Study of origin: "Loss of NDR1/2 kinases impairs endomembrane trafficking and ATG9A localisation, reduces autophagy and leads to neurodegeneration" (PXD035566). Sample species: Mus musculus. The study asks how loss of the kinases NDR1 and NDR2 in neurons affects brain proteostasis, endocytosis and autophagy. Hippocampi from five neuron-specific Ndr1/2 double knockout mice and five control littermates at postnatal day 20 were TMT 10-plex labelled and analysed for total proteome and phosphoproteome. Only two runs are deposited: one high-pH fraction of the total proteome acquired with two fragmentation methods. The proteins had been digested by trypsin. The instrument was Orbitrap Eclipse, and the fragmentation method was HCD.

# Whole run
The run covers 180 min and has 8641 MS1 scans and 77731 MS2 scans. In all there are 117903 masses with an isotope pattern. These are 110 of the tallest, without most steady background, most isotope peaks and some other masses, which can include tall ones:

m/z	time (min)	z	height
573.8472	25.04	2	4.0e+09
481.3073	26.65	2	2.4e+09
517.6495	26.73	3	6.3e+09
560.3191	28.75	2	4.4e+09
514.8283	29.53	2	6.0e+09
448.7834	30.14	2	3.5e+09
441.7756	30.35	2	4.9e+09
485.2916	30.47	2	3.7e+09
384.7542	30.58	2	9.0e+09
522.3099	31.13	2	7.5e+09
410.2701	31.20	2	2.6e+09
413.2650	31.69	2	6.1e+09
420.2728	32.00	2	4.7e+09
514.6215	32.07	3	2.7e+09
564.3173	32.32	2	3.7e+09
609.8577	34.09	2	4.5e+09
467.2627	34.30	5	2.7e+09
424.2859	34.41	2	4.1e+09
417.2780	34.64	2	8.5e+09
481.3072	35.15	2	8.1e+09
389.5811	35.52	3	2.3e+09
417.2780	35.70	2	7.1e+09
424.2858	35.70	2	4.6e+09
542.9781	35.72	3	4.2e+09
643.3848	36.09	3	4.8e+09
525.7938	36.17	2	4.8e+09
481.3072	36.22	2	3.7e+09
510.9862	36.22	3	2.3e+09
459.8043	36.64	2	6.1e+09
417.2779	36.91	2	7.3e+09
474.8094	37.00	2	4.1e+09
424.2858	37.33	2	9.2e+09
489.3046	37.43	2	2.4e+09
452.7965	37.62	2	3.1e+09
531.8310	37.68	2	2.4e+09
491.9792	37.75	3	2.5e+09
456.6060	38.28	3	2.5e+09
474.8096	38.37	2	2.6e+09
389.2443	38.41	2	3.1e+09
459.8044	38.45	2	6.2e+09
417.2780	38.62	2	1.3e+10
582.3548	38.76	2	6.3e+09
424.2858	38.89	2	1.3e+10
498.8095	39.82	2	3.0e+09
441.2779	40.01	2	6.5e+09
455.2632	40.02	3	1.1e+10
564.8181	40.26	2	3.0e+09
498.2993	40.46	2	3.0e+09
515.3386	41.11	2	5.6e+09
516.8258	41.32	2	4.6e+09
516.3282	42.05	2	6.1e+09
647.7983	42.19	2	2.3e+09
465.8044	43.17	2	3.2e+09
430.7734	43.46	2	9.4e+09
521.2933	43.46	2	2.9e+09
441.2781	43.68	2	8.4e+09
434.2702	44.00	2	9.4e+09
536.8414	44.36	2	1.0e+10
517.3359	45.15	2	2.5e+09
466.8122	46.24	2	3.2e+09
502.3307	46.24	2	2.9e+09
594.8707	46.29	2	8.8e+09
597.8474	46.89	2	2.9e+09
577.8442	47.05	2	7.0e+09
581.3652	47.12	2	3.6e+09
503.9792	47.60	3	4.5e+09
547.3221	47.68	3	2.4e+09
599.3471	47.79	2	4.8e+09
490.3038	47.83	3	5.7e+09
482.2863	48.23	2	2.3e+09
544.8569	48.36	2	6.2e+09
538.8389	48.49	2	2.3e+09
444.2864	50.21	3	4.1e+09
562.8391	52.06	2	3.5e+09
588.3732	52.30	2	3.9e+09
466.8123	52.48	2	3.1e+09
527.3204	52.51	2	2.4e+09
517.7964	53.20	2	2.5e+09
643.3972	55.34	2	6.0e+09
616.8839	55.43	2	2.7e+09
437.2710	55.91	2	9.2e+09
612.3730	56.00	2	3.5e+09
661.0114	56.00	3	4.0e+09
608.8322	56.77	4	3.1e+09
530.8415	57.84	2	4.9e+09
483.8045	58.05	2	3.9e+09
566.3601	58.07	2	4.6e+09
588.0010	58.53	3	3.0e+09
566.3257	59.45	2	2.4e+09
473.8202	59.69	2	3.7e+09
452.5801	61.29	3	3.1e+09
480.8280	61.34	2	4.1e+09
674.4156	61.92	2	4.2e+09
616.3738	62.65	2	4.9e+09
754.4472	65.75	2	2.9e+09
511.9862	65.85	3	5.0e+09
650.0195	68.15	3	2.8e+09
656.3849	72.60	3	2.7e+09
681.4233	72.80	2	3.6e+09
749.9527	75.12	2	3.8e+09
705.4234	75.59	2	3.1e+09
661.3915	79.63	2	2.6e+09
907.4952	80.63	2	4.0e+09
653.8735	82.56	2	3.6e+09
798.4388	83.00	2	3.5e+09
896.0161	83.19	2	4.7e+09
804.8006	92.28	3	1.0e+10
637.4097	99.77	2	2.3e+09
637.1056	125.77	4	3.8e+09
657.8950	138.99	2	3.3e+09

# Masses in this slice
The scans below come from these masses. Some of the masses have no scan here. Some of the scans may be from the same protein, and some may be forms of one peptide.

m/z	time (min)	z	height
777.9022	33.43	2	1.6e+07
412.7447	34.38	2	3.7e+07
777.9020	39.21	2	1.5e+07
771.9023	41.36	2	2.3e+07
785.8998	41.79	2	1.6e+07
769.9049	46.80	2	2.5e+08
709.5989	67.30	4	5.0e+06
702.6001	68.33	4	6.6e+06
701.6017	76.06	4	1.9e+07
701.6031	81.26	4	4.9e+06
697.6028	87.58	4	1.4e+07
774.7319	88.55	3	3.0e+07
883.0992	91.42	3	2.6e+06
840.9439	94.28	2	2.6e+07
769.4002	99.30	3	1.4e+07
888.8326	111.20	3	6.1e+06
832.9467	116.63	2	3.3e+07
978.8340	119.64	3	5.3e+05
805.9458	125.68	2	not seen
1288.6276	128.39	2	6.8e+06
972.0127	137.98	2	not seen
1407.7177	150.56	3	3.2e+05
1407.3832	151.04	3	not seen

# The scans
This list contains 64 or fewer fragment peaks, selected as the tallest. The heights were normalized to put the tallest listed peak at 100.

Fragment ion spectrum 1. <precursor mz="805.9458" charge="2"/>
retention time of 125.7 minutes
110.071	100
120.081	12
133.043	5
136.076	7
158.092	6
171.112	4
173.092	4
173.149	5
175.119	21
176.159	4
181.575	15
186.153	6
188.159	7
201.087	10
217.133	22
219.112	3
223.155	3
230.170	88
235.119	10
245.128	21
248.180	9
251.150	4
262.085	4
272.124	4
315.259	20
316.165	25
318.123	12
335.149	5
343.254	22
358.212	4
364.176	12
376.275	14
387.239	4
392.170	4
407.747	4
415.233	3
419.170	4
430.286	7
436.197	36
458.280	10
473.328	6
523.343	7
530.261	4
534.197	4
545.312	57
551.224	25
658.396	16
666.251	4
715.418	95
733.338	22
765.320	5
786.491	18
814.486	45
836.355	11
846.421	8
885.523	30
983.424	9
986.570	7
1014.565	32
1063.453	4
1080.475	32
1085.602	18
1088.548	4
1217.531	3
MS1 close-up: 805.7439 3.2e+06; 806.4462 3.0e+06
Assignments:
376.275: y(1)
523.343: y(2)
343.254: b(1)
458.280: b(2)
733.338: b(4)
846.421: b(5)
1088.548: b(7)
315.259: a(1)
430.286: a(2)
120.081: F immonium
133.043: C(cam) immonium
230.170: tag ion
Likeliest peptide: [TMT6plex]-IDC[Carbamidomethyl]N[Deamidated]LLEFK[TMT6plex]
Confidence: 0.75
Close rivals: none of these (0.25)
Source protein: V-type proton ATPase subunit C 1 (Atp6v1c1, Q9Z1G3), if the peptide is right

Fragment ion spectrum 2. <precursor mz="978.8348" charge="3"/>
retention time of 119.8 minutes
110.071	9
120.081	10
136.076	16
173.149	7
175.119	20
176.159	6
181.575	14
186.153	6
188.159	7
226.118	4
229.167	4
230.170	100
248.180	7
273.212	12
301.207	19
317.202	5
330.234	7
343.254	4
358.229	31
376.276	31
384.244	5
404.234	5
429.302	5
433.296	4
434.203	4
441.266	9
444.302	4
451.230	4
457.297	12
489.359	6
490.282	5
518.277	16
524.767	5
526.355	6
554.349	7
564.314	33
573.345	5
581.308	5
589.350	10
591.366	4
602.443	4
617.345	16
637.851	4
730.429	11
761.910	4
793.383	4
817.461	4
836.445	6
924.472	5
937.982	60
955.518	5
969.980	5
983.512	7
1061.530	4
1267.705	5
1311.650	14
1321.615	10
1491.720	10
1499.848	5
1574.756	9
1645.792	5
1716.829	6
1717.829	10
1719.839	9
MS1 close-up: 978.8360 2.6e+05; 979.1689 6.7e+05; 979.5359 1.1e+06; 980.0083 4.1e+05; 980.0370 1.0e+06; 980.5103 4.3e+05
Assignments:
376.276: y(1)
1267.705: y(8)
317.202: b(1)
404.234: b(2)
518.277: b(3)
617.345: b(4)
730.429: b(5)
817.461: b(6)
1061.530: b(8)
490.282: a(3)
589.350: a(4)
120.081: F immonium
136.076: Y immonium
230.170: tag ion
Likeliest peptide: [TMT6plex]-SSNVLSEDQDSYLC[Carbamidomethyl]N[Deamidated]VTLFRK[TMT6plex]
Confidence: 0.85
Close rivals: none of these (0.15)
Source protein: V-type proton ATPase subunit C 1 (Atp6v1c1, Q9Z1G3)

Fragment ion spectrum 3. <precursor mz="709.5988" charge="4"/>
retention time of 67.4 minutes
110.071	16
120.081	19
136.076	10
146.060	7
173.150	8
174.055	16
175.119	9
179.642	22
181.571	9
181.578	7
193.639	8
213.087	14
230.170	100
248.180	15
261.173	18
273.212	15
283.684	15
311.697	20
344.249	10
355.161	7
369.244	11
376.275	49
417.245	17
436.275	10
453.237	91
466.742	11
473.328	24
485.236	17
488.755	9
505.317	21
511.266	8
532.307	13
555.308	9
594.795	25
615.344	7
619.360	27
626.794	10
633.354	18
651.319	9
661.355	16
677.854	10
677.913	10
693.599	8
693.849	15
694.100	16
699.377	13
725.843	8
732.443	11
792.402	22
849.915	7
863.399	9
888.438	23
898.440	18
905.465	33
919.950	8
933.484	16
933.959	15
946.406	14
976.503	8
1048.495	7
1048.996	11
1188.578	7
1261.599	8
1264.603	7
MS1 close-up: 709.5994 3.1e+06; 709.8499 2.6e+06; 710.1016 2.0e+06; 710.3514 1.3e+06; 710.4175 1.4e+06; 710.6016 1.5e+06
Assignments:
376.275: y(1)
505.317: y(2)
619.360: y(3)
732.443: y(4)
661.355: y(8)++
792.402: y(10)++
849.915: y(11)++
898.440: y(12)++
933.959: y(13)++
193.639: b(1)++
485.236: b(6)++
626.794: b(9)++
933.484: y(5)-NH3
532.307: b(2)-NH3
633.354: b(3)-NH3
905.465: b(6)-CH4SO
976.503: b(7)-CH4SO
1188.578: b(9)-CH4SO
693.599: precursor-CH4SO++++
120.081: F immonium
136.076: Y immonium
230.170: tag ion
693.849: precursor-CH4SO++++ iso1
694.100: precursor-CH4SO++++ iso2
Likeliest peptide: [TMT6plex]-RYTM[Oxidation]GDAPDFDRSQW[Dioxidation]LNEK[TMT6plex]
Confidence: 0.85
Close rivals: none of these (0.15)
Source protein: Glutathione S-transferase Mu 1 (Gstm1, P10649)

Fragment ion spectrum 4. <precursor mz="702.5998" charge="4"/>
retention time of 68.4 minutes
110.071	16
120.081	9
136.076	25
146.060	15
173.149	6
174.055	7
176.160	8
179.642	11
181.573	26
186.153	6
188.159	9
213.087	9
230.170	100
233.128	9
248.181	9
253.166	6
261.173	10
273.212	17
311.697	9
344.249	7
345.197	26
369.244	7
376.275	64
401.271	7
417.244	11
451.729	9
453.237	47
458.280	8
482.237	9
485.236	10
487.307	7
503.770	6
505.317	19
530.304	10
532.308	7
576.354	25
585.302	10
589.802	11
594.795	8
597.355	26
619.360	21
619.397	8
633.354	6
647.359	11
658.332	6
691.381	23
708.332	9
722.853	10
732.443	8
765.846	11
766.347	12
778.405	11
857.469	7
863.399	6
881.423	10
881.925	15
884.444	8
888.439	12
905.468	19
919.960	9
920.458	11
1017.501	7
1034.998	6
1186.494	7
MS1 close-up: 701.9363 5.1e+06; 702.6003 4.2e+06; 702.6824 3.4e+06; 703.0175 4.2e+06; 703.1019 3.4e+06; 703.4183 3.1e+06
Assignments:
376.275: y(1)
505.317: y(2)
253.166: y(2)++
619.360: y(3)
732.443: y(4)
647.359: y(8)++
778.405: y(10)++
884.444: y(12)++
919.960: y(13)++
485.236: b(6)++
487.307: y(2)-H2O
532.308: b(2)-NH3
633.354: b(3)-NH3
905.468: b(6)-CH4SO
120.081: F immonium
136.076: Y immonium
230.170: tag ion
920.458: y(13)++ iso1
Likeliest peptide: [TMT6plex]-RYTM[Oxidation]GDAPDFDRSQW[Trp->Kynurenin]LNEK[TMT6plex]
Confidence: 0.35
Close rivals: none of these (0.65)
Source protein: Glutathione S-transferase Mu 1 (Gstm1, P10649), if the peptide is right

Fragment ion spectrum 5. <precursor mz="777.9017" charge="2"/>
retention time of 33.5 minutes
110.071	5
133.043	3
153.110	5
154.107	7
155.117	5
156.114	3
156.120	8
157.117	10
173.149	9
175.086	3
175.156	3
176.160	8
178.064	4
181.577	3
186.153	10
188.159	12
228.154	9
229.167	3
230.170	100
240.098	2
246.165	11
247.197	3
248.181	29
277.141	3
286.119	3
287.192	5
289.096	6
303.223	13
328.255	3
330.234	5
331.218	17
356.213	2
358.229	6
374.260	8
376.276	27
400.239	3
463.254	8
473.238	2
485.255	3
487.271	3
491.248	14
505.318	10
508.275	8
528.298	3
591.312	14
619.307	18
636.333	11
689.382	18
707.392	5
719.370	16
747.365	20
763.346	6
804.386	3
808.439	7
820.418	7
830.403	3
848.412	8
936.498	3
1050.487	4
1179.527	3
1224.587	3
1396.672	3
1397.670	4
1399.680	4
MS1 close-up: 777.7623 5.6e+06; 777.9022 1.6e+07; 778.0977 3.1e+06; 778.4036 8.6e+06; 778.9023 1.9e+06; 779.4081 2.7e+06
Assignments:
376.276: y(1)
505.318: y(2)
707.392: y(3)
808.439: y(4)
936.498: y(5)
1224.587: y(7)
331.218: b(1)
491.248: b(2)
619.307: b(3)
747.365: b(4)
848.412: b(5)
1050.487: b(6)
1179.527: b(7)
689.382: y(3)-H2O
473.238: b(2)-H2O
830.403: b(5)-H2O
303.223: a(1)
463.254: a(2)
591.312: a(3)
719.370: a(4)
820.418: a(5)
133.043: C(cam) immonium
230.170: tag ion
Likeliest peptide: [TMT6plex]-TC[Carbamidomethyl]QQTW[Oxidation]EK[TMT6plex]
Confidence: 0.90
Source protein: V-type proton ATPase subunit C 1 (Atp6v1c1, Q9Z1G3)

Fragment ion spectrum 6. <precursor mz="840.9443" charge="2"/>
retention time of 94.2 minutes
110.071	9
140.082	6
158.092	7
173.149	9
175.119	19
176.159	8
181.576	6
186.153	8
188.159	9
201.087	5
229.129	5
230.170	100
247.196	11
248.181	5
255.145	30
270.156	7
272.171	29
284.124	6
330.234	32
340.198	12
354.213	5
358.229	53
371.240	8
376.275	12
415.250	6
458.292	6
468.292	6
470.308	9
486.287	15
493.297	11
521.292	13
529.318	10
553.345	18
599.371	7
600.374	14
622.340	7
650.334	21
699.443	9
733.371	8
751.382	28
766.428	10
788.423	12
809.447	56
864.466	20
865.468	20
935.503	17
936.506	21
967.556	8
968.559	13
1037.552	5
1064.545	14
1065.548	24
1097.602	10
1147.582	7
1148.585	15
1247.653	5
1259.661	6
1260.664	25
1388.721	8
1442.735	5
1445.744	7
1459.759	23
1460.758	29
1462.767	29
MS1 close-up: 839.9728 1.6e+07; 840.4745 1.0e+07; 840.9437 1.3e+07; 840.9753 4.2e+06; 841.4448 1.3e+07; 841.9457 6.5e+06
Assignments:
175.119: y(1)
272.171: y(2)
371.240: y(3)
470.308: y(4)
358.229: b(1)
521.292: b(2)
650.334: b(3)
751.382: b(4)
864.466: b(5)
935.503: b(6)
1064.545: b(7)
158.092: y(1)-NH3
255.145: y(2)-NH3
354.213: y(3)-NH3
553.345: y(5)-CH4SO
967.556: y(9)-CH4SO
1259.661: y(11)-CH4SO
733.371: b(4)-H2O
1147.582: b(8)-CH4SO
330.234: a(1)
493.297: a(2)
622.340: a(3)
230.170: tag ion
865.468: b(5) iso1
Likeliest peptide: [TMT6plex]-QYETLAEM[Oxidation]VVPR
Confidence: 0.99
Source protein: V-type proton ATPase subunit C 1 (Atp6v1c1, Q9Z1G3)

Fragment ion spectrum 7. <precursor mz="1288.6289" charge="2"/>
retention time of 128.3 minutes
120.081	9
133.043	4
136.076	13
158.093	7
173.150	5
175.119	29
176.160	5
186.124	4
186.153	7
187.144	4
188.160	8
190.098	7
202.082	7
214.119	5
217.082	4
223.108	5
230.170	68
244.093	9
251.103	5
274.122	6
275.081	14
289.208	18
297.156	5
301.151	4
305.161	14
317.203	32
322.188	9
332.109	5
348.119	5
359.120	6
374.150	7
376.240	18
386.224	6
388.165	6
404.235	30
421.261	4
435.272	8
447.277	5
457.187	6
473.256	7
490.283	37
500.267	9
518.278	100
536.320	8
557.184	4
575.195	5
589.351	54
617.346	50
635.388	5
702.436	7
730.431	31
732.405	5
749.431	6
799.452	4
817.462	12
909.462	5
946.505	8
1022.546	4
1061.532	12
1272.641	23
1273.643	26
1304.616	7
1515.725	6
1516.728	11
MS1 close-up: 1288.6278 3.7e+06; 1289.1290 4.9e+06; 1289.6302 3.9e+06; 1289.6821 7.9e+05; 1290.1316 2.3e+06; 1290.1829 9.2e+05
Compared with scan 2, the neutral mass is about 358.24 Da lighter. Shared peaks include scan 2's b(1), b(2), b(3), b(4), b(5), b(6) and b(8). Moved by the same mass: scan 2's y(8) to 909.462 (y(7) here).
Assignments:
175.119: y(1)
322.188: y(2)
435.272: y(3)
536.320: y(4)
635.388: y(5)
749.431: y(6)
909.462: y(7)
1022.546: y(8)
1272.641: y(10)
1515.725: y(12)
317.203: b(1)
404.235: b(2)
518.278: b(3)
617.346: b(4)
730.431: b(5)
817.462: b(6)
946.505: b(7)
1061.532: b(8)
1304.616: b(10)
158.093: y(1)-NH3
305.161: y(2)-NH3
732.405: y(6)-NH3
386.224: b(2)-H2O
500.267: b(3)-H2O
799.452: b(6)-H2O
289.208: a(1)
376.240: a(2)
490.283: a(3)
589.351: a(4)
702.436: a(5)
186.124: int(NV-CO)
202.082: int(SN)
214.119: int(NV)
217.082: int(SE)
223.108: int(SY-CO)
244.093: int(DQ)
251.103: int(SY)
274.122: int(LC[Carbamidomethyl])
275.081: int(C[Carbamidomethyl]N)
301.151: int(SNV)
332.109: int(SED)
359.120: int(DQD)
374.150: int(C[Carbamidomethyl]NV)
388.165: int(LC[Carbamidomethyl]N)
120.081: F immonium
133.043: C(cam) immonium
136.076: Y immonium
230.170: tag ion
1273.643: y(10) iso1
Likeliest peptide: [TMT6plex]-SSNVLSEDQDSYLC[Carbamidomethyl]NVTLFR
Confidence: 0.99
Source protein: V-type proton ATPase subunit C 1 (Atp6v1c1, Q9Z1G3)

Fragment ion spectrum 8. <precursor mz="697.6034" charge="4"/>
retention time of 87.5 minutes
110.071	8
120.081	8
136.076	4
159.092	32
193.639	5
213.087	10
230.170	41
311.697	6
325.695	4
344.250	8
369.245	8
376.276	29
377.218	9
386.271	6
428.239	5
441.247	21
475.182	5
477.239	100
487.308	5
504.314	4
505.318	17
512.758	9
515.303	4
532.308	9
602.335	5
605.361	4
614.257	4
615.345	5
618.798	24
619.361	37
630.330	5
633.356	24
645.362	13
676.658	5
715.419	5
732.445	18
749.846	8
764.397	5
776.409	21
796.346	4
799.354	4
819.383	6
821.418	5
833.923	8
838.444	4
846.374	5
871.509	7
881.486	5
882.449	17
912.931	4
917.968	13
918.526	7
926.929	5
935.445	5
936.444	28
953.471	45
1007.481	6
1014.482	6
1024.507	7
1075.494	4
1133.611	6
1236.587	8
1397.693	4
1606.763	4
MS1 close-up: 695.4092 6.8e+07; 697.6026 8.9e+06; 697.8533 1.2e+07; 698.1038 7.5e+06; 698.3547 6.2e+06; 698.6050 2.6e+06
Compared with scan 3, the neutral mass is about 47.98 Da lighter. The peaks in common include that scan's b(1)++, y(1), y(2), y(3) and y(4).
Assignments:
376.276: y(1)
505.318: y(2)
619.361: y(3)
732.445: y(4)
918.526: y(5)
1133.611: y(7)
645.362: y(8)++
776.409: y(10)++
833.923: y(11)++
882.449: y(12)++
917.968: y(13)++
386.271: b(1)
193.639: b(1)++
325.695: b(3)++
838.444: b(5)
953.471: b(6)
477.239: b(6)++
1024.507: b(7)
512.758: b(7)++
1236.587: b(9)
618.798: b(9)++
749.846: b(11)++
935.445: b(14)++
487.308: y(2)-H2O
602.335: y(3)-NH3
715.419: y(4)-NH3
532.308: b(2)-NH3
633.356: b(3)-NH3
764.397: b(4)-NH3
821.418: b(5)-NH3
936.444: b(6)-NH3
1007.481: b(7)-NH3
819.383: b(12)-NH3++
926.929: b(14)-NH3++
213.087: int(PD)
475.182: int(PDFD)
120.081: F immonium
136.076: Y immonium
159.092: W immonium
230.170: tag ion
Likeliest peptide: [TMT6plex]-RYTMGDAPDFDRSQWLNEK[TMT6plex]
Confidence: 0.99
Source protein: Glutathione S-transferase Mu 1 (Gstm1, P10649)

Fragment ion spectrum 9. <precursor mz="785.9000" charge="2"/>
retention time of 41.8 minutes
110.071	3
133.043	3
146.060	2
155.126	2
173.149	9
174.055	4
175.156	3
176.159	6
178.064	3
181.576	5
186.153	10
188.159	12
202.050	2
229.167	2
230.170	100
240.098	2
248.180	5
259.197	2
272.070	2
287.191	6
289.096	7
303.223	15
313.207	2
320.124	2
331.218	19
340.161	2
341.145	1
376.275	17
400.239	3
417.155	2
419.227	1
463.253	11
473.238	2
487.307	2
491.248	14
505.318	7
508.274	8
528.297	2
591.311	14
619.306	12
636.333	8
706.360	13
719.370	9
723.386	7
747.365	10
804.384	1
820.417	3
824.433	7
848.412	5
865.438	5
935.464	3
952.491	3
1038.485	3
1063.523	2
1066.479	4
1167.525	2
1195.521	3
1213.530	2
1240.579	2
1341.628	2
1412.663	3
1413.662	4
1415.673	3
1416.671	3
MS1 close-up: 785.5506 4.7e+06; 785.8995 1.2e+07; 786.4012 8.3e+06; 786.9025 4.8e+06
Relative to scan 5, this peptide measures about 16.00 Da heavier. The peaks in common include that scan's b(1), b(2), b(3), b(4), b(5), y(1) and y(2). Shifted by that mass: that scan's b(6) to 1066.479, b(7) to 1195.521, y(3) to 723.386, y(4) to 824.433, y(5) to 952.491.
Assignments:
376.275: y(1)
505.318: y(2)
723.386: y(3)
824.433: y(4)
952.491: y(5)
1240.579: y(7)
331.218: b(1)
491.248: b(2)
619.306: b(3)
747.365: b(4)
848.412: b(5)
1066.479: b(6)
1195.521: b(7)
487.307: y(2)-H2O
706.360: y(3)-NH3
935.464: y(5)-NH3
1063.523: y(6)-NH3
473.238: b(2)-H2O
303.223: a(1)
463.253: a(2)
591.311: a(3)
719.370: a(4)
820.417: a(5)
1038.485: a(6)
1167.525: a(7)
417.155: int(C[Carbamidomethyl]QQ)
133.043: C(cam) immonium
230.170: tag ion
Likeliest peptide: [TMT6plex]-TC[Carbamidomethyl]QQTW[Dioxidation]EK[TMT6plex]
Confidence: 0.90
Source protein: V-type proton ATPase subunit C 1 (Atp6v1c1, Q9Z1G3)

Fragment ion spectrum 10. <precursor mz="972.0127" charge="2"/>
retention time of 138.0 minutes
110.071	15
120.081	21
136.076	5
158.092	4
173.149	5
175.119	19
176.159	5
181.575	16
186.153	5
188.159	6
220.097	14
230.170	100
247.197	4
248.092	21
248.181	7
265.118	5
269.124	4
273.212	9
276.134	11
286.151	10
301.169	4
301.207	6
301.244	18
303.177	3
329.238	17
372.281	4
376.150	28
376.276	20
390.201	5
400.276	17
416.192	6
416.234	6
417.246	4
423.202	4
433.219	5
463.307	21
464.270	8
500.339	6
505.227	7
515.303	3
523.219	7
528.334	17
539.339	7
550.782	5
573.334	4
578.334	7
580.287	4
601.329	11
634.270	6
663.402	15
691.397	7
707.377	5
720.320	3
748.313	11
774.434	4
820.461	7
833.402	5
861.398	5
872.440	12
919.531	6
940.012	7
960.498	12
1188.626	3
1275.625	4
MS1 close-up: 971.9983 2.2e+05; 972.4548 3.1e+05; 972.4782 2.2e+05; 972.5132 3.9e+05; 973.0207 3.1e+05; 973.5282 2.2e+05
Assignments:
376.276: y(1)
463.307: y(2)
578.334: y(3)
707.377: y(4)
820.461: y(5)
919.531: y(6)
329.238: b(1)
400.276: b(2)
528.334: b(3)
691.397: b(4)
1188.626: y(9)-CH4SO
774.434: b(5)-CH4SO
960.498: b(7)-CH4SO
301.244: a(1)
372.281: a(2)
500.339: a(3)
663.402: a(4)
940.012: precursor-CH4SO++
136.076: Y immonium
230.170: tag ion
Likeliest peptide: [TMT6plex]-VAQYM[Oxidation]ADVLEDSK[TMT6plex]
Confidence: 0.99
Source protein: V-type proton ATPase subunit C 1 (Atp6v1c1, Q9Z1G3)

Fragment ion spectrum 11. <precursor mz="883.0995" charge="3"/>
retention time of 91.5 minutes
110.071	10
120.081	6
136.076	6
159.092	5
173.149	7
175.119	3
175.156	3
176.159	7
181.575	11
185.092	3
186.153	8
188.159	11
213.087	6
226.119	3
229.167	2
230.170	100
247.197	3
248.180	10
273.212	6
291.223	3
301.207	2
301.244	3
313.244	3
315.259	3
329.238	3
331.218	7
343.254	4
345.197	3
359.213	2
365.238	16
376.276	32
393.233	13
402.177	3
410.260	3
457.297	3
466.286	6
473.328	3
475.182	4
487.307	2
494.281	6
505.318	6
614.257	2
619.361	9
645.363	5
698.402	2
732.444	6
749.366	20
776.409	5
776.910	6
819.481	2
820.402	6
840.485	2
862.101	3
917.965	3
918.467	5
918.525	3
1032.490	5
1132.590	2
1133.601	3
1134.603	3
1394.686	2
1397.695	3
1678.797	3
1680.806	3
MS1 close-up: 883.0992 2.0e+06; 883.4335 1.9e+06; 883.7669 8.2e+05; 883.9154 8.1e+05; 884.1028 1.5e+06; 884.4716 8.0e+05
Compared with scan 8, the neutral mass is about 140.11 Da lighter. The peaks in common include scan 8's y(1), y(2), y(3), y(4), y(5), y(8)++, y(10)++ and y(13)++.
Assignments:
376.276: y(1)
505.318: y(2)
619.361: y(3)
732.444: y(4)
918.525: y(5)
645.363: y(8)++
776.409: y(10)++
917.965: y(13)++
393.233: b(1)
494.281: b(2)
487.307: y(2)-H2O
749.366: b(5)-CH4SO
820.402: b(6)-CH4SO
1032.490: b(8)-CH4SO
365.238: a(1)
466.286: a(2)
402.177: int(SQW)
475.182: int(PDFD)
120.081: F immonium
136.076: Y immonium
159.092: W immonium
230.170: tag ion
776.910: y(10)++ iso1
918.467: y(13)++ iso1
Likeliest peptide: [TMT6plex]-YTM[Oxidation]GDAPDFDRSQWLNEK[TMT6plex]
Confidence: 0.99
Source protein: Glutathione S-transferase Mu 1 (Gstm1, P10649)

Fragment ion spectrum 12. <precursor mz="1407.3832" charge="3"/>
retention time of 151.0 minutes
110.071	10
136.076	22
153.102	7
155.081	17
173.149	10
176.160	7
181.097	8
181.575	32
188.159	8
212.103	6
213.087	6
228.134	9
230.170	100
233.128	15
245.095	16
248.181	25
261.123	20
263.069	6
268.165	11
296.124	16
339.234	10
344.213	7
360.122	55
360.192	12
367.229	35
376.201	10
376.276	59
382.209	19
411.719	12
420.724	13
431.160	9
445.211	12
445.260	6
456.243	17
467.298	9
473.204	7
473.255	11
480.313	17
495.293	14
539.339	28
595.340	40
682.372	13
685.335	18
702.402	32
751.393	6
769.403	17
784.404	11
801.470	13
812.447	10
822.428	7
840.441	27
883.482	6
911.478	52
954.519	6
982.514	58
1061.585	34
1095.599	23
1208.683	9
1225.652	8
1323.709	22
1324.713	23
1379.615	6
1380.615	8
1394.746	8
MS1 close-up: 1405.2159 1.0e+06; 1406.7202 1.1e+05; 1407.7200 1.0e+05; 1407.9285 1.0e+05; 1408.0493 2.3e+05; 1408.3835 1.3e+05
Assignments:
376.276: y(1)
539.339: y(2)
702.402: y(3)
801.470: y(4)
1061.585: y(6)
367.229: b(1)
480.313: b(2)
595.340: b(3)
682.372: b(4)
769.403: b(5)
840.441: b(6)
420.724: b(6)++
911.478: b(7)
456.243: b(7)++
982.514: b(8)
1095.599: b(9)
1208.683: b(10)
1323.709: b(11)
1394.746: b(12)
751.393: b(5)-H2O
376.201: b(5)-H2O++
822.428: b(6)-H2O
411.719: b(6)-H2O++
339.234: a(1)
812.447: a(6)
883.482: a(7)
954.519: a(8)
155.081: int(PG)
228.134: int(LN)
233.128: int(YP-CO)
245.095: int(PM[Oxidation])
261.123: int(YP)
263.069: int(M[Oxidation]D)
268.165: int(IPG)
360.122: int(PM[Oxidation]D)
360.192: int(PYV)
382.209: int(PGLN)
431.160: int(DAPM[Oxidation])
473.204: int(PM[Oxidation]DI)
495.293: int(PGLNL)
110.071: H immonium
136.076: Y immonium
230.170: tag ion
1324.713: b(11) iso1
Likeliest peptide: [TMT6plex]-HLDSSAAAIIDAPM[Oxidation]DIPGLNLSQQEYYPYVYYK[TMT6plex]
Confidence: 0.99
Source protein: V-type proton ATPase subunit C 1 (Atp6v1c1, Q9Z1G3)

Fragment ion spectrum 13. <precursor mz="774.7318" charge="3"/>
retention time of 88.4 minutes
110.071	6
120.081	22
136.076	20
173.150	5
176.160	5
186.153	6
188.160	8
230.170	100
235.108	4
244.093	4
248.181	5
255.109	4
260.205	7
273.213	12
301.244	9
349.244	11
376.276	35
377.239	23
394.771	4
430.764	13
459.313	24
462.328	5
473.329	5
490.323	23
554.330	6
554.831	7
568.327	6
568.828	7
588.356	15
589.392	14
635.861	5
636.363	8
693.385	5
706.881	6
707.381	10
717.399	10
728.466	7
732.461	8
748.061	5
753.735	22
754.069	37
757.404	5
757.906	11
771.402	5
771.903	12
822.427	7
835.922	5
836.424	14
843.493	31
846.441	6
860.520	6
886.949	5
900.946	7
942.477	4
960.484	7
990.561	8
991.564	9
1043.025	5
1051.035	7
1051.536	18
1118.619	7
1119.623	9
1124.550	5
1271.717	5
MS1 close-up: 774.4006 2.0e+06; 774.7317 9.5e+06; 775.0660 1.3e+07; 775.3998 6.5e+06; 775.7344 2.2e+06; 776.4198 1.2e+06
Assignments:
376.276: y(1)
377.239: b(1)
490.323: b(2)
589.392: b(3)
860.520: b(5)
430.764: b(5)++
568.327: b(7)++
706.881: b(9)++
771.402: b(10)++
835.922: b(11)++
459.313: y(2)-CH4SO
588.356: y(3)-CH4SO
717.399: y(4)-CH4SO
846.441: y(5)-CH4SO
960.484: y(6)-CH4SO
728.466: b(4)-NH3
843.493: b(5)-NH3
990.561: b(6)-NH3
1118.619: b(7)-NH3
349.244: a(1)
462.328: a(2)
120.081: F immonium
136.076: Y immonium
230.170: tag ion
568.828: b(7)++ iso1
991.564: b(6)-NH3 iso1
1119.623: b(7)-NH3 iso1
Likeliest peptide: [TMT6plex]-FIVRDFQYNEEEM[Oxidation]K[TMT6plex]
Confidence: 0.99
Source protein: V-type proton ATPase subunit C 1 (Atp6v1c1, Q9Z1G3)

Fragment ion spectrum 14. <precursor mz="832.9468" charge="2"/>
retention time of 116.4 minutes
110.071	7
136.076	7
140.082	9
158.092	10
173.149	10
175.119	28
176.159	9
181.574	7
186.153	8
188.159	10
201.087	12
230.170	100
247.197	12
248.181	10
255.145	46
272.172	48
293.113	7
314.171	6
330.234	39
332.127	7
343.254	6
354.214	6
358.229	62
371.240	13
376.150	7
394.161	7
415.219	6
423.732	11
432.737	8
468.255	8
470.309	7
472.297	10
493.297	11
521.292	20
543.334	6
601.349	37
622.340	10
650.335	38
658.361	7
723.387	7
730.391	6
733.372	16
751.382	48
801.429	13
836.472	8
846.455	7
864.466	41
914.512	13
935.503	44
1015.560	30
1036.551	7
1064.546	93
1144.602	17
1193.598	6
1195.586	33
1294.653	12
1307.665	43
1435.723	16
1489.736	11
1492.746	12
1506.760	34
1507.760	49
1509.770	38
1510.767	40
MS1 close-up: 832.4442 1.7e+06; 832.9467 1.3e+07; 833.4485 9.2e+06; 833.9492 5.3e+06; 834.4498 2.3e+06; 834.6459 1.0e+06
Relative to scan 6, this peptide measures about 15.99 Da lighter. Shared peaks include that scan's b(4), b(5), b(6), b(7), y(1), y(2), y(3) and y(4).
Assignments:
175.119: y(1)
272.172: y(2)
371.240: y(3)
470.309: y(4)
601.349: y(5)
730.391: y(6)
801.429: y(7)
914.512: y(8)
1015.560: y(9)
1144.602: y(10)
1307.665: y(11)
358.229: b(1)
521.292: b(2)
650.335: b(3)
751.382: b(4)
864.466: b(5)
935.503: b(6)
1064.546: b(7)
1195.586: b(8)
1294.653: b(9)
158.092: y(1)-NH3
255.145: y(2)-NH3
354.214: y(3)-NH3
733.372: b(4)-H2O
846.455: b(5)-H2O
330.234: a(1)
493.297: a(2)
622.340: a(3)
723.387: a(4)
836.472: a(5)
1036.551: a(7)
201.087: int(AE)
293.113: int(YE)
314.171: int(LAE)
332.127: int(AEM)
376.150: int(YET-H2O)
394.161: int(YET)
415.219: int(ETLA)
136.076: Y immonium
230.170: tag ion
Likeliest peptide: [TMT6plex]-QYETLAEMVVPR
Confidence: 0.99
Source protein: V-type proton ATPase subunit C 1 (Atp6v1c1, Q9Z1G3)

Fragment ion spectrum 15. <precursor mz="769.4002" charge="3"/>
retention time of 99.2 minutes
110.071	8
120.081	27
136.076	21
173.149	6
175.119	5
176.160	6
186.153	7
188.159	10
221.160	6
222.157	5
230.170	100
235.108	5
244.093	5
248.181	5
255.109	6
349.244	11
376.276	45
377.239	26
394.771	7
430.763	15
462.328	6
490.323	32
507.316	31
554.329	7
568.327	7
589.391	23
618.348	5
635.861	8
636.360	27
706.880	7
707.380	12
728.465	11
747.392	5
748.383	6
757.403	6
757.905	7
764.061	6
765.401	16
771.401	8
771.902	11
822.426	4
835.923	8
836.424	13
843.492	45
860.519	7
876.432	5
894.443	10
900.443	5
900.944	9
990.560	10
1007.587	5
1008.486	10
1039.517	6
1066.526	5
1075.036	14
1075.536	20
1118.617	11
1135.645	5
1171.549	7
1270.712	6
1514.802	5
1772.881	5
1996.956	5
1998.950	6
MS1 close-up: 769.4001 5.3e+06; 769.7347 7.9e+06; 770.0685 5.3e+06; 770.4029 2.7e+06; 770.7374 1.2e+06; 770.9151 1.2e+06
Against scan 13, this peptide measures about 15.99 Da lighter. The peaks in common include that scan's b(3), b(5), b(5)++, b(7)++, b(9)++, b(10)++, b(11)++ and y(1).
Assignments:
376.276: y(1)
507.316: y(2)
636.360: y(3)
765.401: y(4)
894.443: y(5)
1008.486: y(6)
1171.549: y(7)
377.239: b(1)
490.323: b(2)
589.391: b(3)
860.519: b(5)
430.763: b(5)++
1007.587: b(6)
1135.645: b(7)
568.327: b(7)++
706.880: b(9)++
771.401: b(10)++
835.923: b(11)++
900.443: b(12)++
618.348: y(3)-H2O
747.392: y(4)-H2O
876.432: y(5)-H2O
728.465: b(4)-NH3
843.492: b(5)-NH3
990.560: b(6)-NH3
1118.617: b(7)-NH3
349.244: a(1)
462.328: a(2)
244.093: int(NE)
120.081: F immonium
136.076: Y immonium
230.170: tag ion
707.380: b(9)++ iso1
771.902: b(10)++ iso1
836.424: b(11)++ iso1
900.944: b(12)++ iso1
Likeliest peptide: [TMT6plex]-FIVRDFQYNEEEMK[TMT6plex]
Confidence: 0.99
Source protein: V-type proton ATPase subunit C 1 (Atp6v1c1, Q9Z1G3)

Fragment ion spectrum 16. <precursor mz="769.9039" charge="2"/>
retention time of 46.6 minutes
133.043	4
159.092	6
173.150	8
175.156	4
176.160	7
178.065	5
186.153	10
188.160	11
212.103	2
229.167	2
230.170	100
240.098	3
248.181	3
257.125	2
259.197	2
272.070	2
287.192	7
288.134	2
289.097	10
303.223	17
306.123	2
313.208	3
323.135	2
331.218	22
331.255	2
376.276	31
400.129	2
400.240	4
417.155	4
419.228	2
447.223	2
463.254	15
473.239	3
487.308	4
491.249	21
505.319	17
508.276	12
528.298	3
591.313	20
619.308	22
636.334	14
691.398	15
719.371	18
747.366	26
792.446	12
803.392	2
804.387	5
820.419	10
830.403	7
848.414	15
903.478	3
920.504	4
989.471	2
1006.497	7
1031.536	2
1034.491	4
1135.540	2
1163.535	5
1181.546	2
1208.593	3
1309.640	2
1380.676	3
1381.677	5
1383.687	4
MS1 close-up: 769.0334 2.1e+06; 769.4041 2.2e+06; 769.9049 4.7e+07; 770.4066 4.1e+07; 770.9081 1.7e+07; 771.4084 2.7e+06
Against scan 5, this peptide measures about 16.00 Da lighter. The peaks in common include that scan's b(1), b(2), b(3), b(4), b(5), y(1) and y(2). Shifted by that mass: scan 5's b(6) to 1034.491, b(7) to 1163.535, y(3) to 691.398, y(4) to 792.446, y(5) to 920.504.
Assignments:
376.276: y(1)
505.319: y(2)
691.398: y(3)
792.446: y(4)
920.504: y(5)
1208.593: y(7)
331.218: b(1)
491.249: b(2)
619.308: b(3)
747.366: b(4)
848.414: b(5)
1034.491: b(6)
1163.535: b(7)
487.308: y(2)-H2O
903.478: y(5)-NH3
1031.536: y(6)-NH3
473.239: b(2)-H2O
830.403: b(5)-H2O
303.223: a(1)
463.254: a(2)
591.313: a(3)
719.371: a(4)
820.419: a(5)
1006.497: a(6)
1135.540: a(7)
257.125: int(QQ)
288.134: int(TW)
289.097: int(C[Carbamidomethyl]Q)
417.155: int(C[Carbamidomethyl]QQ)
133.043: C(cam) immonium
159.092: W immonium
230.170: tag ion
Likeliest peptide: [TMT6plex]-TC[Carbamidomethyl]QQTWEK[TMT6plex]
Confidence: 0.99
Source protein: V-type proton ATPase subunit C 1 (Atp6v1c1, Q9Z1G3)

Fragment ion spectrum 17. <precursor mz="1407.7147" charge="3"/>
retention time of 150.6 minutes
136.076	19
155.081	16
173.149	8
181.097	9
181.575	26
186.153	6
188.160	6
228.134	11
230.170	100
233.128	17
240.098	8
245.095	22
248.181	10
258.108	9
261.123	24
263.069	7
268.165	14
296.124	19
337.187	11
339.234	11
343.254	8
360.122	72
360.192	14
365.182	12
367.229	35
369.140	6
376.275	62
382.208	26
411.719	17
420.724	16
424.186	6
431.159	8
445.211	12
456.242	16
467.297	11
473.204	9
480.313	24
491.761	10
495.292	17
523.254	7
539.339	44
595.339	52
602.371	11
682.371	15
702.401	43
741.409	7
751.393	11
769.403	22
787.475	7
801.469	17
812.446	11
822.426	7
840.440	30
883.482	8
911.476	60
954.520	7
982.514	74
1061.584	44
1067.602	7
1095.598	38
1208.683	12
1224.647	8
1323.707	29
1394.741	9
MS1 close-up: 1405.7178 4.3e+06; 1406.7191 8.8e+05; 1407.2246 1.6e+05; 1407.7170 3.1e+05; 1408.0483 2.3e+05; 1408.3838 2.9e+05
Assignments:
376.275: y(1)
539.339: y(2)
702.401: y(3)
801.469: y(4)
1061.584: y(6)
1224.647: y(7)
367.229: b(1)
480.313: b(2)
595.339: b(3)
682.371: b(4)
769.403: b(5)
840.440: b(6)
420.724: b(6)++
911.476: b(7)
456.242: b(7)++
982.514: b(8)
491.761: b(8)++
1095.598: b(9)
1208.683: b(10)
1323.707: b(11)
1394.741: b(12)
751.393: b(5)-H2O
822.426: b(6)-H2O
411.719: b(6)-H2O++
339.234: a(1)
741.409: a(5)
812.446: a(6)
883.482: a(7)
954.520: a(8)
1067.602: a(9)
155.081: int(PG)
228.134: int(LN)
233.128: int(YP-CO)
240.098: int(QE-H2O)
245.095: int(PM[Oxidation])
258.108: int(QE)
261.123: int(YP)
263.069: int(M[Oxidation]D)
268.165: int(IPG)
360.122: int(PM[Oxidation]D)
360.192: int(PYV)
382.208: int(PGLN)
424.186: int(YYP)
431.159: int(DAPM[Oxidation])
473.204: int(PM[Oxidation]DI)
495.292: int(PGLNL)
523.254: int(YPYV)
136.076: Y immonium
230.170: tag ion
Likeliest peptide: [TMT6plex]-HLDSSAAAIIDAPM[Oxidation]DIPGLNLSQQEYYPYVYYK[TMT6plex] isolated at M+1
Confidence: 0.70
Close rivals: [TMT6plex]-HLDSSAAAIIDAPMDIP[Oxidation]GLNLSQQEYYPYVYYK[TMT6plex] isolated at M+1 (0.25)
Source protein: V-type proton ATPase subunit C 1 (Atp6v1c1, Q9Z1G3)

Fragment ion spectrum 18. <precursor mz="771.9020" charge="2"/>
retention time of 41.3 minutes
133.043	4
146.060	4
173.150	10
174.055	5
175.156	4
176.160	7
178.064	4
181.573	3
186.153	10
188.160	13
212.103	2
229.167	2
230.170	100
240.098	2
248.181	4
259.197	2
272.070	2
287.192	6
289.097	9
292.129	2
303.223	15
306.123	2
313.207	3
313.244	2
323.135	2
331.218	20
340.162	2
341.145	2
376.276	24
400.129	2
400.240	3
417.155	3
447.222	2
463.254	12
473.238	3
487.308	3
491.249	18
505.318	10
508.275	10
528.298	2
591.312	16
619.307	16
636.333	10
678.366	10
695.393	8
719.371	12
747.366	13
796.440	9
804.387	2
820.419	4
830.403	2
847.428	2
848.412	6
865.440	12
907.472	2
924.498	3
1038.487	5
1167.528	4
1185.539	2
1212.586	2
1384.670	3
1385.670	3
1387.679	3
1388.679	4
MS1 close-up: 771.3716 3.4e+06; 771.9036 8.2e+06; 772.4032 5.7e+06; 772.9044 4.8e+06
Against scan 16, the neutral mass is about 4.00 Da heavier. The peaks in common include that scan's b(1), b(2), b(3), b(4), b(5), y(1) and y(2). Shifted by that mass: that scan's b(6) to 1038.487, b(7) to 1167.528, y(3) to 695.393, y(4) to 796.440, y(5) to 924.498.
Assignments:
376.276: y(1)
505.318: y(2)
695.393: y(3)
796.440: y(4)
924.498: y(5)
1212.586: y(7)
331.218: b(1)
491.249: b(2)
619.307: b(3)
747.366: b(4)
848.412: b(5)
1038.487: b(6)
1167.528: b(7)
487.308: y(2)-H2O
678.366: y(3)-NH3
907.472: y(5)-NH3
473.238: b(2)-H2O
830.403: b(5)-H2O
303.223: a(1)
463.254: a(2)
591.312: a(3)
719.371: a(4)
820.419: a(5)
289.097: int(C[Carbamidomethyl]Q)
292.129: int(TW[Trp->Kynurenin])
417.155: int(C[Carbamidomethyl]QQ)
133.043: C(cam) immonium
230.170: tag ion
Likeliest peptide: [TMT6plex]-TC[Carbamidomethyl]QQTW[Trp->Kynurenin]EK[TMT6plex]
Confidence: 0.90
Source protein: V-type proton ATPase subunit C 1 (Atp6v1c1, Q9Z1G3)

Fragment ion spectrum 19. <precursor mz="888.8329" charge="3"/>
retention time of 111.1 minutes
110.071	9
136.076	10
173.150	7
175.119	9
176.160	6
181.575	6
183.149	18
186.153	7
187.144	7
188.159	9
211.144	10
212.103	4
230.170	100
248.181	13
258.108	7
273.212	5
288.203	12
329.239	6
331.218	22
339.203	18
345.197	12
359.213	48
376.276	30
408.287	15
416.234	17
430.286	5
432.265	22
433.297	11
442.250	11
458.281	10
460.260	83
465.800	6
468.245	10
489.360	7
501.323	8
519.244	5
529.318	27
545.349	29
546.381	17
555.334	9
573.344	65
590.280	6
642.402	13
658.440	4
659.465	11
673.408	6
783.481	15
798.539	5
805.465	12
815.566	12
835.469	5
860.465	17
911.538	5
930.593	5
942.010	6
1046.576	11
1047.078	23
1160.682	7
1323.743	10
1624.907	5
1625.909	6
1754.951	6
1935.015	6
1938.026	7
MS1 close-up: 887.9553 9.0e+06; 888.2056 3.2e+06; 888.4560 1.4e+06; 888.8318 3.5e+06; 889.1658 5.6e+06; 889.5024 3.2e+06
Assignments:
376.276: y(1)
489.360: y(2)
546.381: y(3)
659.465: y(4)
815.566: y(5)
408.287: y(5)++
930.593: y(6)
465.800: y(6)++
1160.682: y(8)
1323.743: y(9)
1624.907: y(12)
1046.576: y(16)++
359.213: b(1)
460.260: b(2)
573.344: b(3)
783.481: b(5)
911.538: b(6)
798.539: y(5)-NH3
442.250: b(2)-H2O
555.334: b(3)-H2O
331.218: a(1)
432.265: a(2)
545.349: a(3)
183.149: int(IP-CO)
211.144: int(IP)
258.108: int(QE)
339.203: int(PLQ)
468.245: int(PLQE)
136.076: Y immonium
230.170: tag ion
1047.078: y(16)++ iso1
1625.909: y(12) iso1
Likeliest peptide: [TMT6plex]-ETIPLQESTLYTEDRLGLK[TMT6plex]
Confidence: 0.99
Source protein: Palmitoyl-protein thioesterase 1 (Ppt1, O88531)

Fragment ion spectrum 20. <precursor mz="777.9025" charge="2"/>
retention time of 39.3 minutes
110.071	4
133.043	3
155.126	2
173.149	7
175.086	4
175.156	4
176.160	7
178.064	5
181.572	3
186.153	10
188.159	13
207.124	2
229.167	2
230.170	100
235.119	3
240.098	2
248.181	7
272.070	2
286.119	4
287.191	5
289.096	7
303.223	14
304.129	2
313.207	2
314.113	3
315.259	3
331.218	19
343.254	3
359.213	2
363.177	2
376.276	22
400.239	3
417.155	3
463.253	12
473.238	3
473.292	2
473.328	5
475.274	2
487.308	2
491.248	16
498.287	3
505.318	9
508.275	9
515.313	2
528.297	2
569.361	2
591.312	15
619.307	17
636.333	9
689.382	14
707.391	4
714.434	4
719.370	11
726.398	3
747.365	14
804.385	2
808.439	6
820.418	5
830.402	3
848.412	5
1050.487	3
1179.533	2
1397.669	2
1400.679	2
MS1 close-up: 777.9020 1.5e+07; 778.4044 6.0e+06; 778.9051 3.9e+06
The same precursor as scan 5, but 6 min later. Shared peaks include that scan's b(4), b(5), b(6), b(7), y(1), y(2), y(3) and y(4).
Assignments:
376.276: y(1)
505.318: y(2)
707.391: y(3)
808.439: y(4)
331.218: b(1)
491.248: b(2)
619.307: b(3)
747.365: b(4)
848.412: b(5)
1050.487: b(6)
1179.533: b(7)
487.308: y(2)-H2O
689.382: y(3)-H2O
473.238: b(2)-H2O
830.402: b(5)-H2O
303.223: a(1)
463.253: a(2)
591.312: a(3)
719.370: a(4)
820.418: a(5)
417.155: int(C[Carbamidomethyl]QQ)
133.043: C(cam) immonium
230.170: tag ion
Likeliest peptide: [TMT6plex]-TC[Carbamidomethyl]QQTW[Oxidation]EK[TMT6plex]
Confidence: 0.90
Source protein: V-type proton ATPase subunit C 1 (Atp6v1c1, Q9Z1G3)

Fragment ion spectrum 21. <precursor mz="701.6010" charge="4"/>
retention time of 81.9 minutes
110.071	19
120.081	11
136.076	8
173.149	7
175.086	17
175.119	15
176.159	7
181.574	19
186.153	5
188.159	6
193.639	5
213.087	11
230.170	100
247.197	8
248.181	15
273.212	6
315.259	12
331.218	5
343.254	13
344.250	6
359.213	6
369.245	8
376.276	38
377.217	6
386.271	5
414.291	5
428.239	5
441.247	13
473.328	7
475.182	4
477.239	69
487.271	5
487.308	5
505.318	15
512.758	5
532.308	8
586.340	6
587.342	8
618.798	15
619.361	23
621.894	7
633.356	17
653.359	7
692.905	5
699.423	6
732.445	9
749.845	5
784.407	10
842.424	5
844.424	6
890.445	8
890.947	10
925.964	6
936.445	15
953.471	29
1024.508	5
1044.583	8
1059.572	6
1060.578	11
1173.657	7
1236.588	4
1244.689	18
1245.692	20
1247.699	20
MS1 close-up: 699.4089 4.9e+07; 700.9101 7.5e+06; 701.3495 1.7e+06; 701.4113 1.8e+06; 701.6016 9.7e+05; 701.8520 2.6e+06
Against scan 8, the neutral mass is about 15.99 Da heavier. The peaks in common include that scan's b(7)++, b(9), b(9)++, b(11)++, y(1), y(2), y(3) and y(4). Moved by the same mass, divided by the ion's charge: scan 8's y(8)++ to 653.359, y(10)++ to 784.407, y(12)++ to 890.445, y(13)++ to 925.964.
Assignments:
376.276: y(1)
505.318: y(2)
619.361: y(3)
732.445: y(4)
653.359: y(8)++
784.407: y(10)++
890.445: y(12)++
925.964: y(13)++
386.271: b(1)
193.639: b(1)++
953.471: b(6)
477.239: b(6)++
1024.508: b(7)
512.758: b(7)++
1236.588: b(9)
618.798: b(9)++
749.845: b(11)++
487.308: y(2)-H2O
532.308: b(2)-NH3
633.356: b(3)-NH3
936.445: b(6)-NH3
213.087: int(PD)
475.182: int(PDFD)
120.081: F immonium
136.076: Y immonium
230.170: tag ion
890.947: y(12)++ iso1
Likeliest peptide: [TMT6plex]-RYTMGDAPDFDRSQW[Oxidation]LNEK[TMT6plex]
Confidence: 0.70
Close rivals: none of these (0.30)
Source protein: Glutathione S-transferase Mu 1 (Gstm1, P10649), if the peptide is right

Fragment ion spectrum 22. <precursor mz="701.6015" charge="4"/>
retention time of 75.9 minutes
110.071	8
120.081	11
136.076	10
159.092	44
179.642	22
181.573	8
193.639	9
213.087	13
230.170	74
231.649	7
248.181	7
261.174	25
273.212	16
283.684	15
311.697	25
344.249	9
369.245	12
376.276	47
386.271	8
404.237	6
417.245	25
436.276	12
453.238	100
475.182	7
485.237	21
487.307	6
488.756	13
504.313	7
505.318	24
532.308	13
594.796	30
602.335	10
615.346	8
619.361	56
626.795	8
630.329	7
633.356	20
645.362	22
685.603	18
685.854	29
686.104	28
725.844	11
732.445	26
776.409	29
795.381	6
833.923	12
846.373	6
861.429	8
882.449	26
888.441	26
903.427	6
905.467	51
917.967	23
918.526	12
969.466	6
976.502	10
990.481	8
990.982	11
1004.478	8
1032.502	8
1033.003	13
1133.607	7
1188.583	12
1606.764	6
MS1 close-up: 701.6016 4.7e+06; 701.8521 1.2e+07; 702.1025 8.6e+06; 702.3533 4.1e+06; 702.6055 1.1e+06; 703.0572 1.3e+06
Relative to scan 8, the neutral mass is about 15.99 Da heavier. Shared peaks include that scan's y(4), y(5), y(7), y(8)++, y(10)++, y(11)++, y(12)++ and y(13)++. Moved by the same mass, divided by the ion's charge: scan 8's b(6) to 969.466, b(6)++ to 485.237, b(9)++ to 626.795.
Assignments:
376.276: y(1)
505.318: y(2)
619.361: y(3)
732.445: y(4)
918.526: y(5)
1133.607: y(7)
645.362: y(8)++
776.409: y(10)++
833.923: y(11)++
882.449: y(12)++
917.967: y(13)++
386.271: b(1)
193.639: b(1)++
969.466: b(6)
485.237: b(6)++
626.795: b(9)++
487.307: y(2)-H2O
602.335: y(3)-NH3
532.308: b(2)-NH3
633.356: b(3)-NH3
905.467: b(6)-CH4SO
976.502: b(7)-CH4SO
1188.583: b(9)-CH4SO
685.603: precursor-CH4SO++++
475.182: int(PDFD)
120.081: F immonium
136.076: Y immonium
159.092: W immonium
230.170: tag ion
685.854: precursor-CH4SO++++ iso1
686.104: precursor-CH4SO++++ iso2
Likeliest peptide: [TMT6plex]-RYTM[Oxidation]GDAPDFDRSQWLNEK[TMT6plex]
Confidence: 0.99
Source protein: Glutathione S-transferase Mu 1 (Gstm1, P10649)

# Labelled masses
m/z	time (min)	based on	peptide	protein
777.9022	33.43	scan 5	[TMT6plex]-TC[Carbamidomethyl]QQTW[Oxidation]EK[TMT6plex]	Atp6v1c1
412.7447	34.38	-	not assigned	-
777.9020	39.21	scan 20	[TMT6plex]-TC[Carbamidomethyl]QQTW[Oxidation]EK[TMT6plex]	Atp6v1c1
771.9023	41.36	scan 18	[TMT6plex]-TC[Carbamidomethyl]QQTW[Trp->Kynurenin]EK[TMT6plex]	Atp6v1c1
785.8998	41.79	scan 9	[TMT6plex]-TC[Carbamidomethyl]QQTW[Dioxidation]EK[TMT6plex]	Atp6v1c1
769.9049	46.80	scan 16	[TMT6plex]-TC[Carbamidomethyl]QQTWEK[TMT6plex]	Atp6v1c1
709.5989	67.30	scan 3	[TMT6plex]-RYTM[Oxidation]GDAPDFDRSQW[Dioxidation]LNEK[TMT6plex]	Gstm1
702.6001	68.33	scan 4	[TMT6plex]-RYTM[Oxidation]GDAPDFDRSQW[Trp->Kynurenin]LNEK[TMT6plex] (only a guess)	Gstm1, if the peptide is right
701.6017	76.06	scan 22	[TMT6plex]-RYTM[Oxidation]GDAPDFDRSQWLNEK[TMT6plex]	Gstm1
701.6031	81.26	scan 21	[TMT6plex]-RYTMGDAPDFDRSQW[Oxidation]LNEK[TMT6plex] (uncertain)	Gstm1, if the peptide is right
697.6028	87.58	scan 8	[TMT6plex]-RYTMGDAPDFDRSQWLNEK[TMT6plex]	Gstm1
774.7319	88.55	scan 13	[TMT6plex]-FIVRDFQYNEEEM[Oxidation]K[TMT6plex]	Atp6v1c1
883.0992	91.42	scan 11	[TMT6plex]-YTM[Oxidation]GDAPDFDRSQWLNEK[TMT6plex]	Gstm1
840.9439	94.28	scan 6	[TMT6plex]-QYETLAEM[Oxidation]VVPR	Atp6v1c1
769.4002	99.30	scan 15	[TMT6plex]-FIVRDFQYNEEEMK[TMT6plex]	Atp6v1c1
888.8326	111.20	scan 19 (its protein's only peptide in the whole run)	[TMT6plex]-ETIPLQESTLYTEDRLGLK[TMT6plex]	Ppt1 (rests on one peptide)
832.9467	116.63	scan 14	[TMT6plex]-QYETLAEMVVPR	Atp6v1c1
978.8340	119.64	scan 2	[TMT6plex]-SSNVLSEDQDSYLC[Carbamidomethyl]N[Deamidated]VTLFRK[TMT6plex]	Atp6v1c1
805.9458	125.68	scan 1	[TMT6plex]-IDC[Carbamidomethyl]N[Deamidated]LLEFK[TMT6plex] (uncertain)	Atp6v1c1, if the peptide is right
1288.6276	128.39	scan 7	[TMT6plex]-SSNVLSEDQDSYLC[Carbamidomethyl]NVTLFR	Atp6v1c1
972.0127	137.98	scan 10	[TMT6plex]-VAQYM[Oxidation]ADVLEDSK[TMT6plex]	Atp6v1c1
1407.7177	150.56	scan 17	[TMT6plex]-HLDSSAAAIIDAPM[Oxidation]DIPGLNLSQQEYYPYVYYK[TMT6plex] isolated at M+1 (site uncertain)	Atp6v1c1
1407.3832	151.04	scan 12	[TMT6plex]-HLDSSAAAIIDAPM[Oxidation]DIPGLNLSQQEYYPYVYYK[TMT6plex]	Atp6v1c1

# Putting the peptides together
- Scans 2, 5, 6, 7, 9, 10, 12, 13, 14, 15, 16, 17, 18 and 20: 7 peptides of V-type proton ATPase subunit C 1 (Atp6v1c1, Q9Z1G3). These scans cover residues 14-21, 72-84, 200-232, 246-259 and 341-373 of its 382 residues. Scan 1 may belong here too.
- Scans 3, 8, 11 and 22: 2 peptides of Glutathione S-transferase Mu 1 (Gstm1, P10649). These scans cover residues 32-50 of its 218 residues. Scans 4 and 21 may belong here too.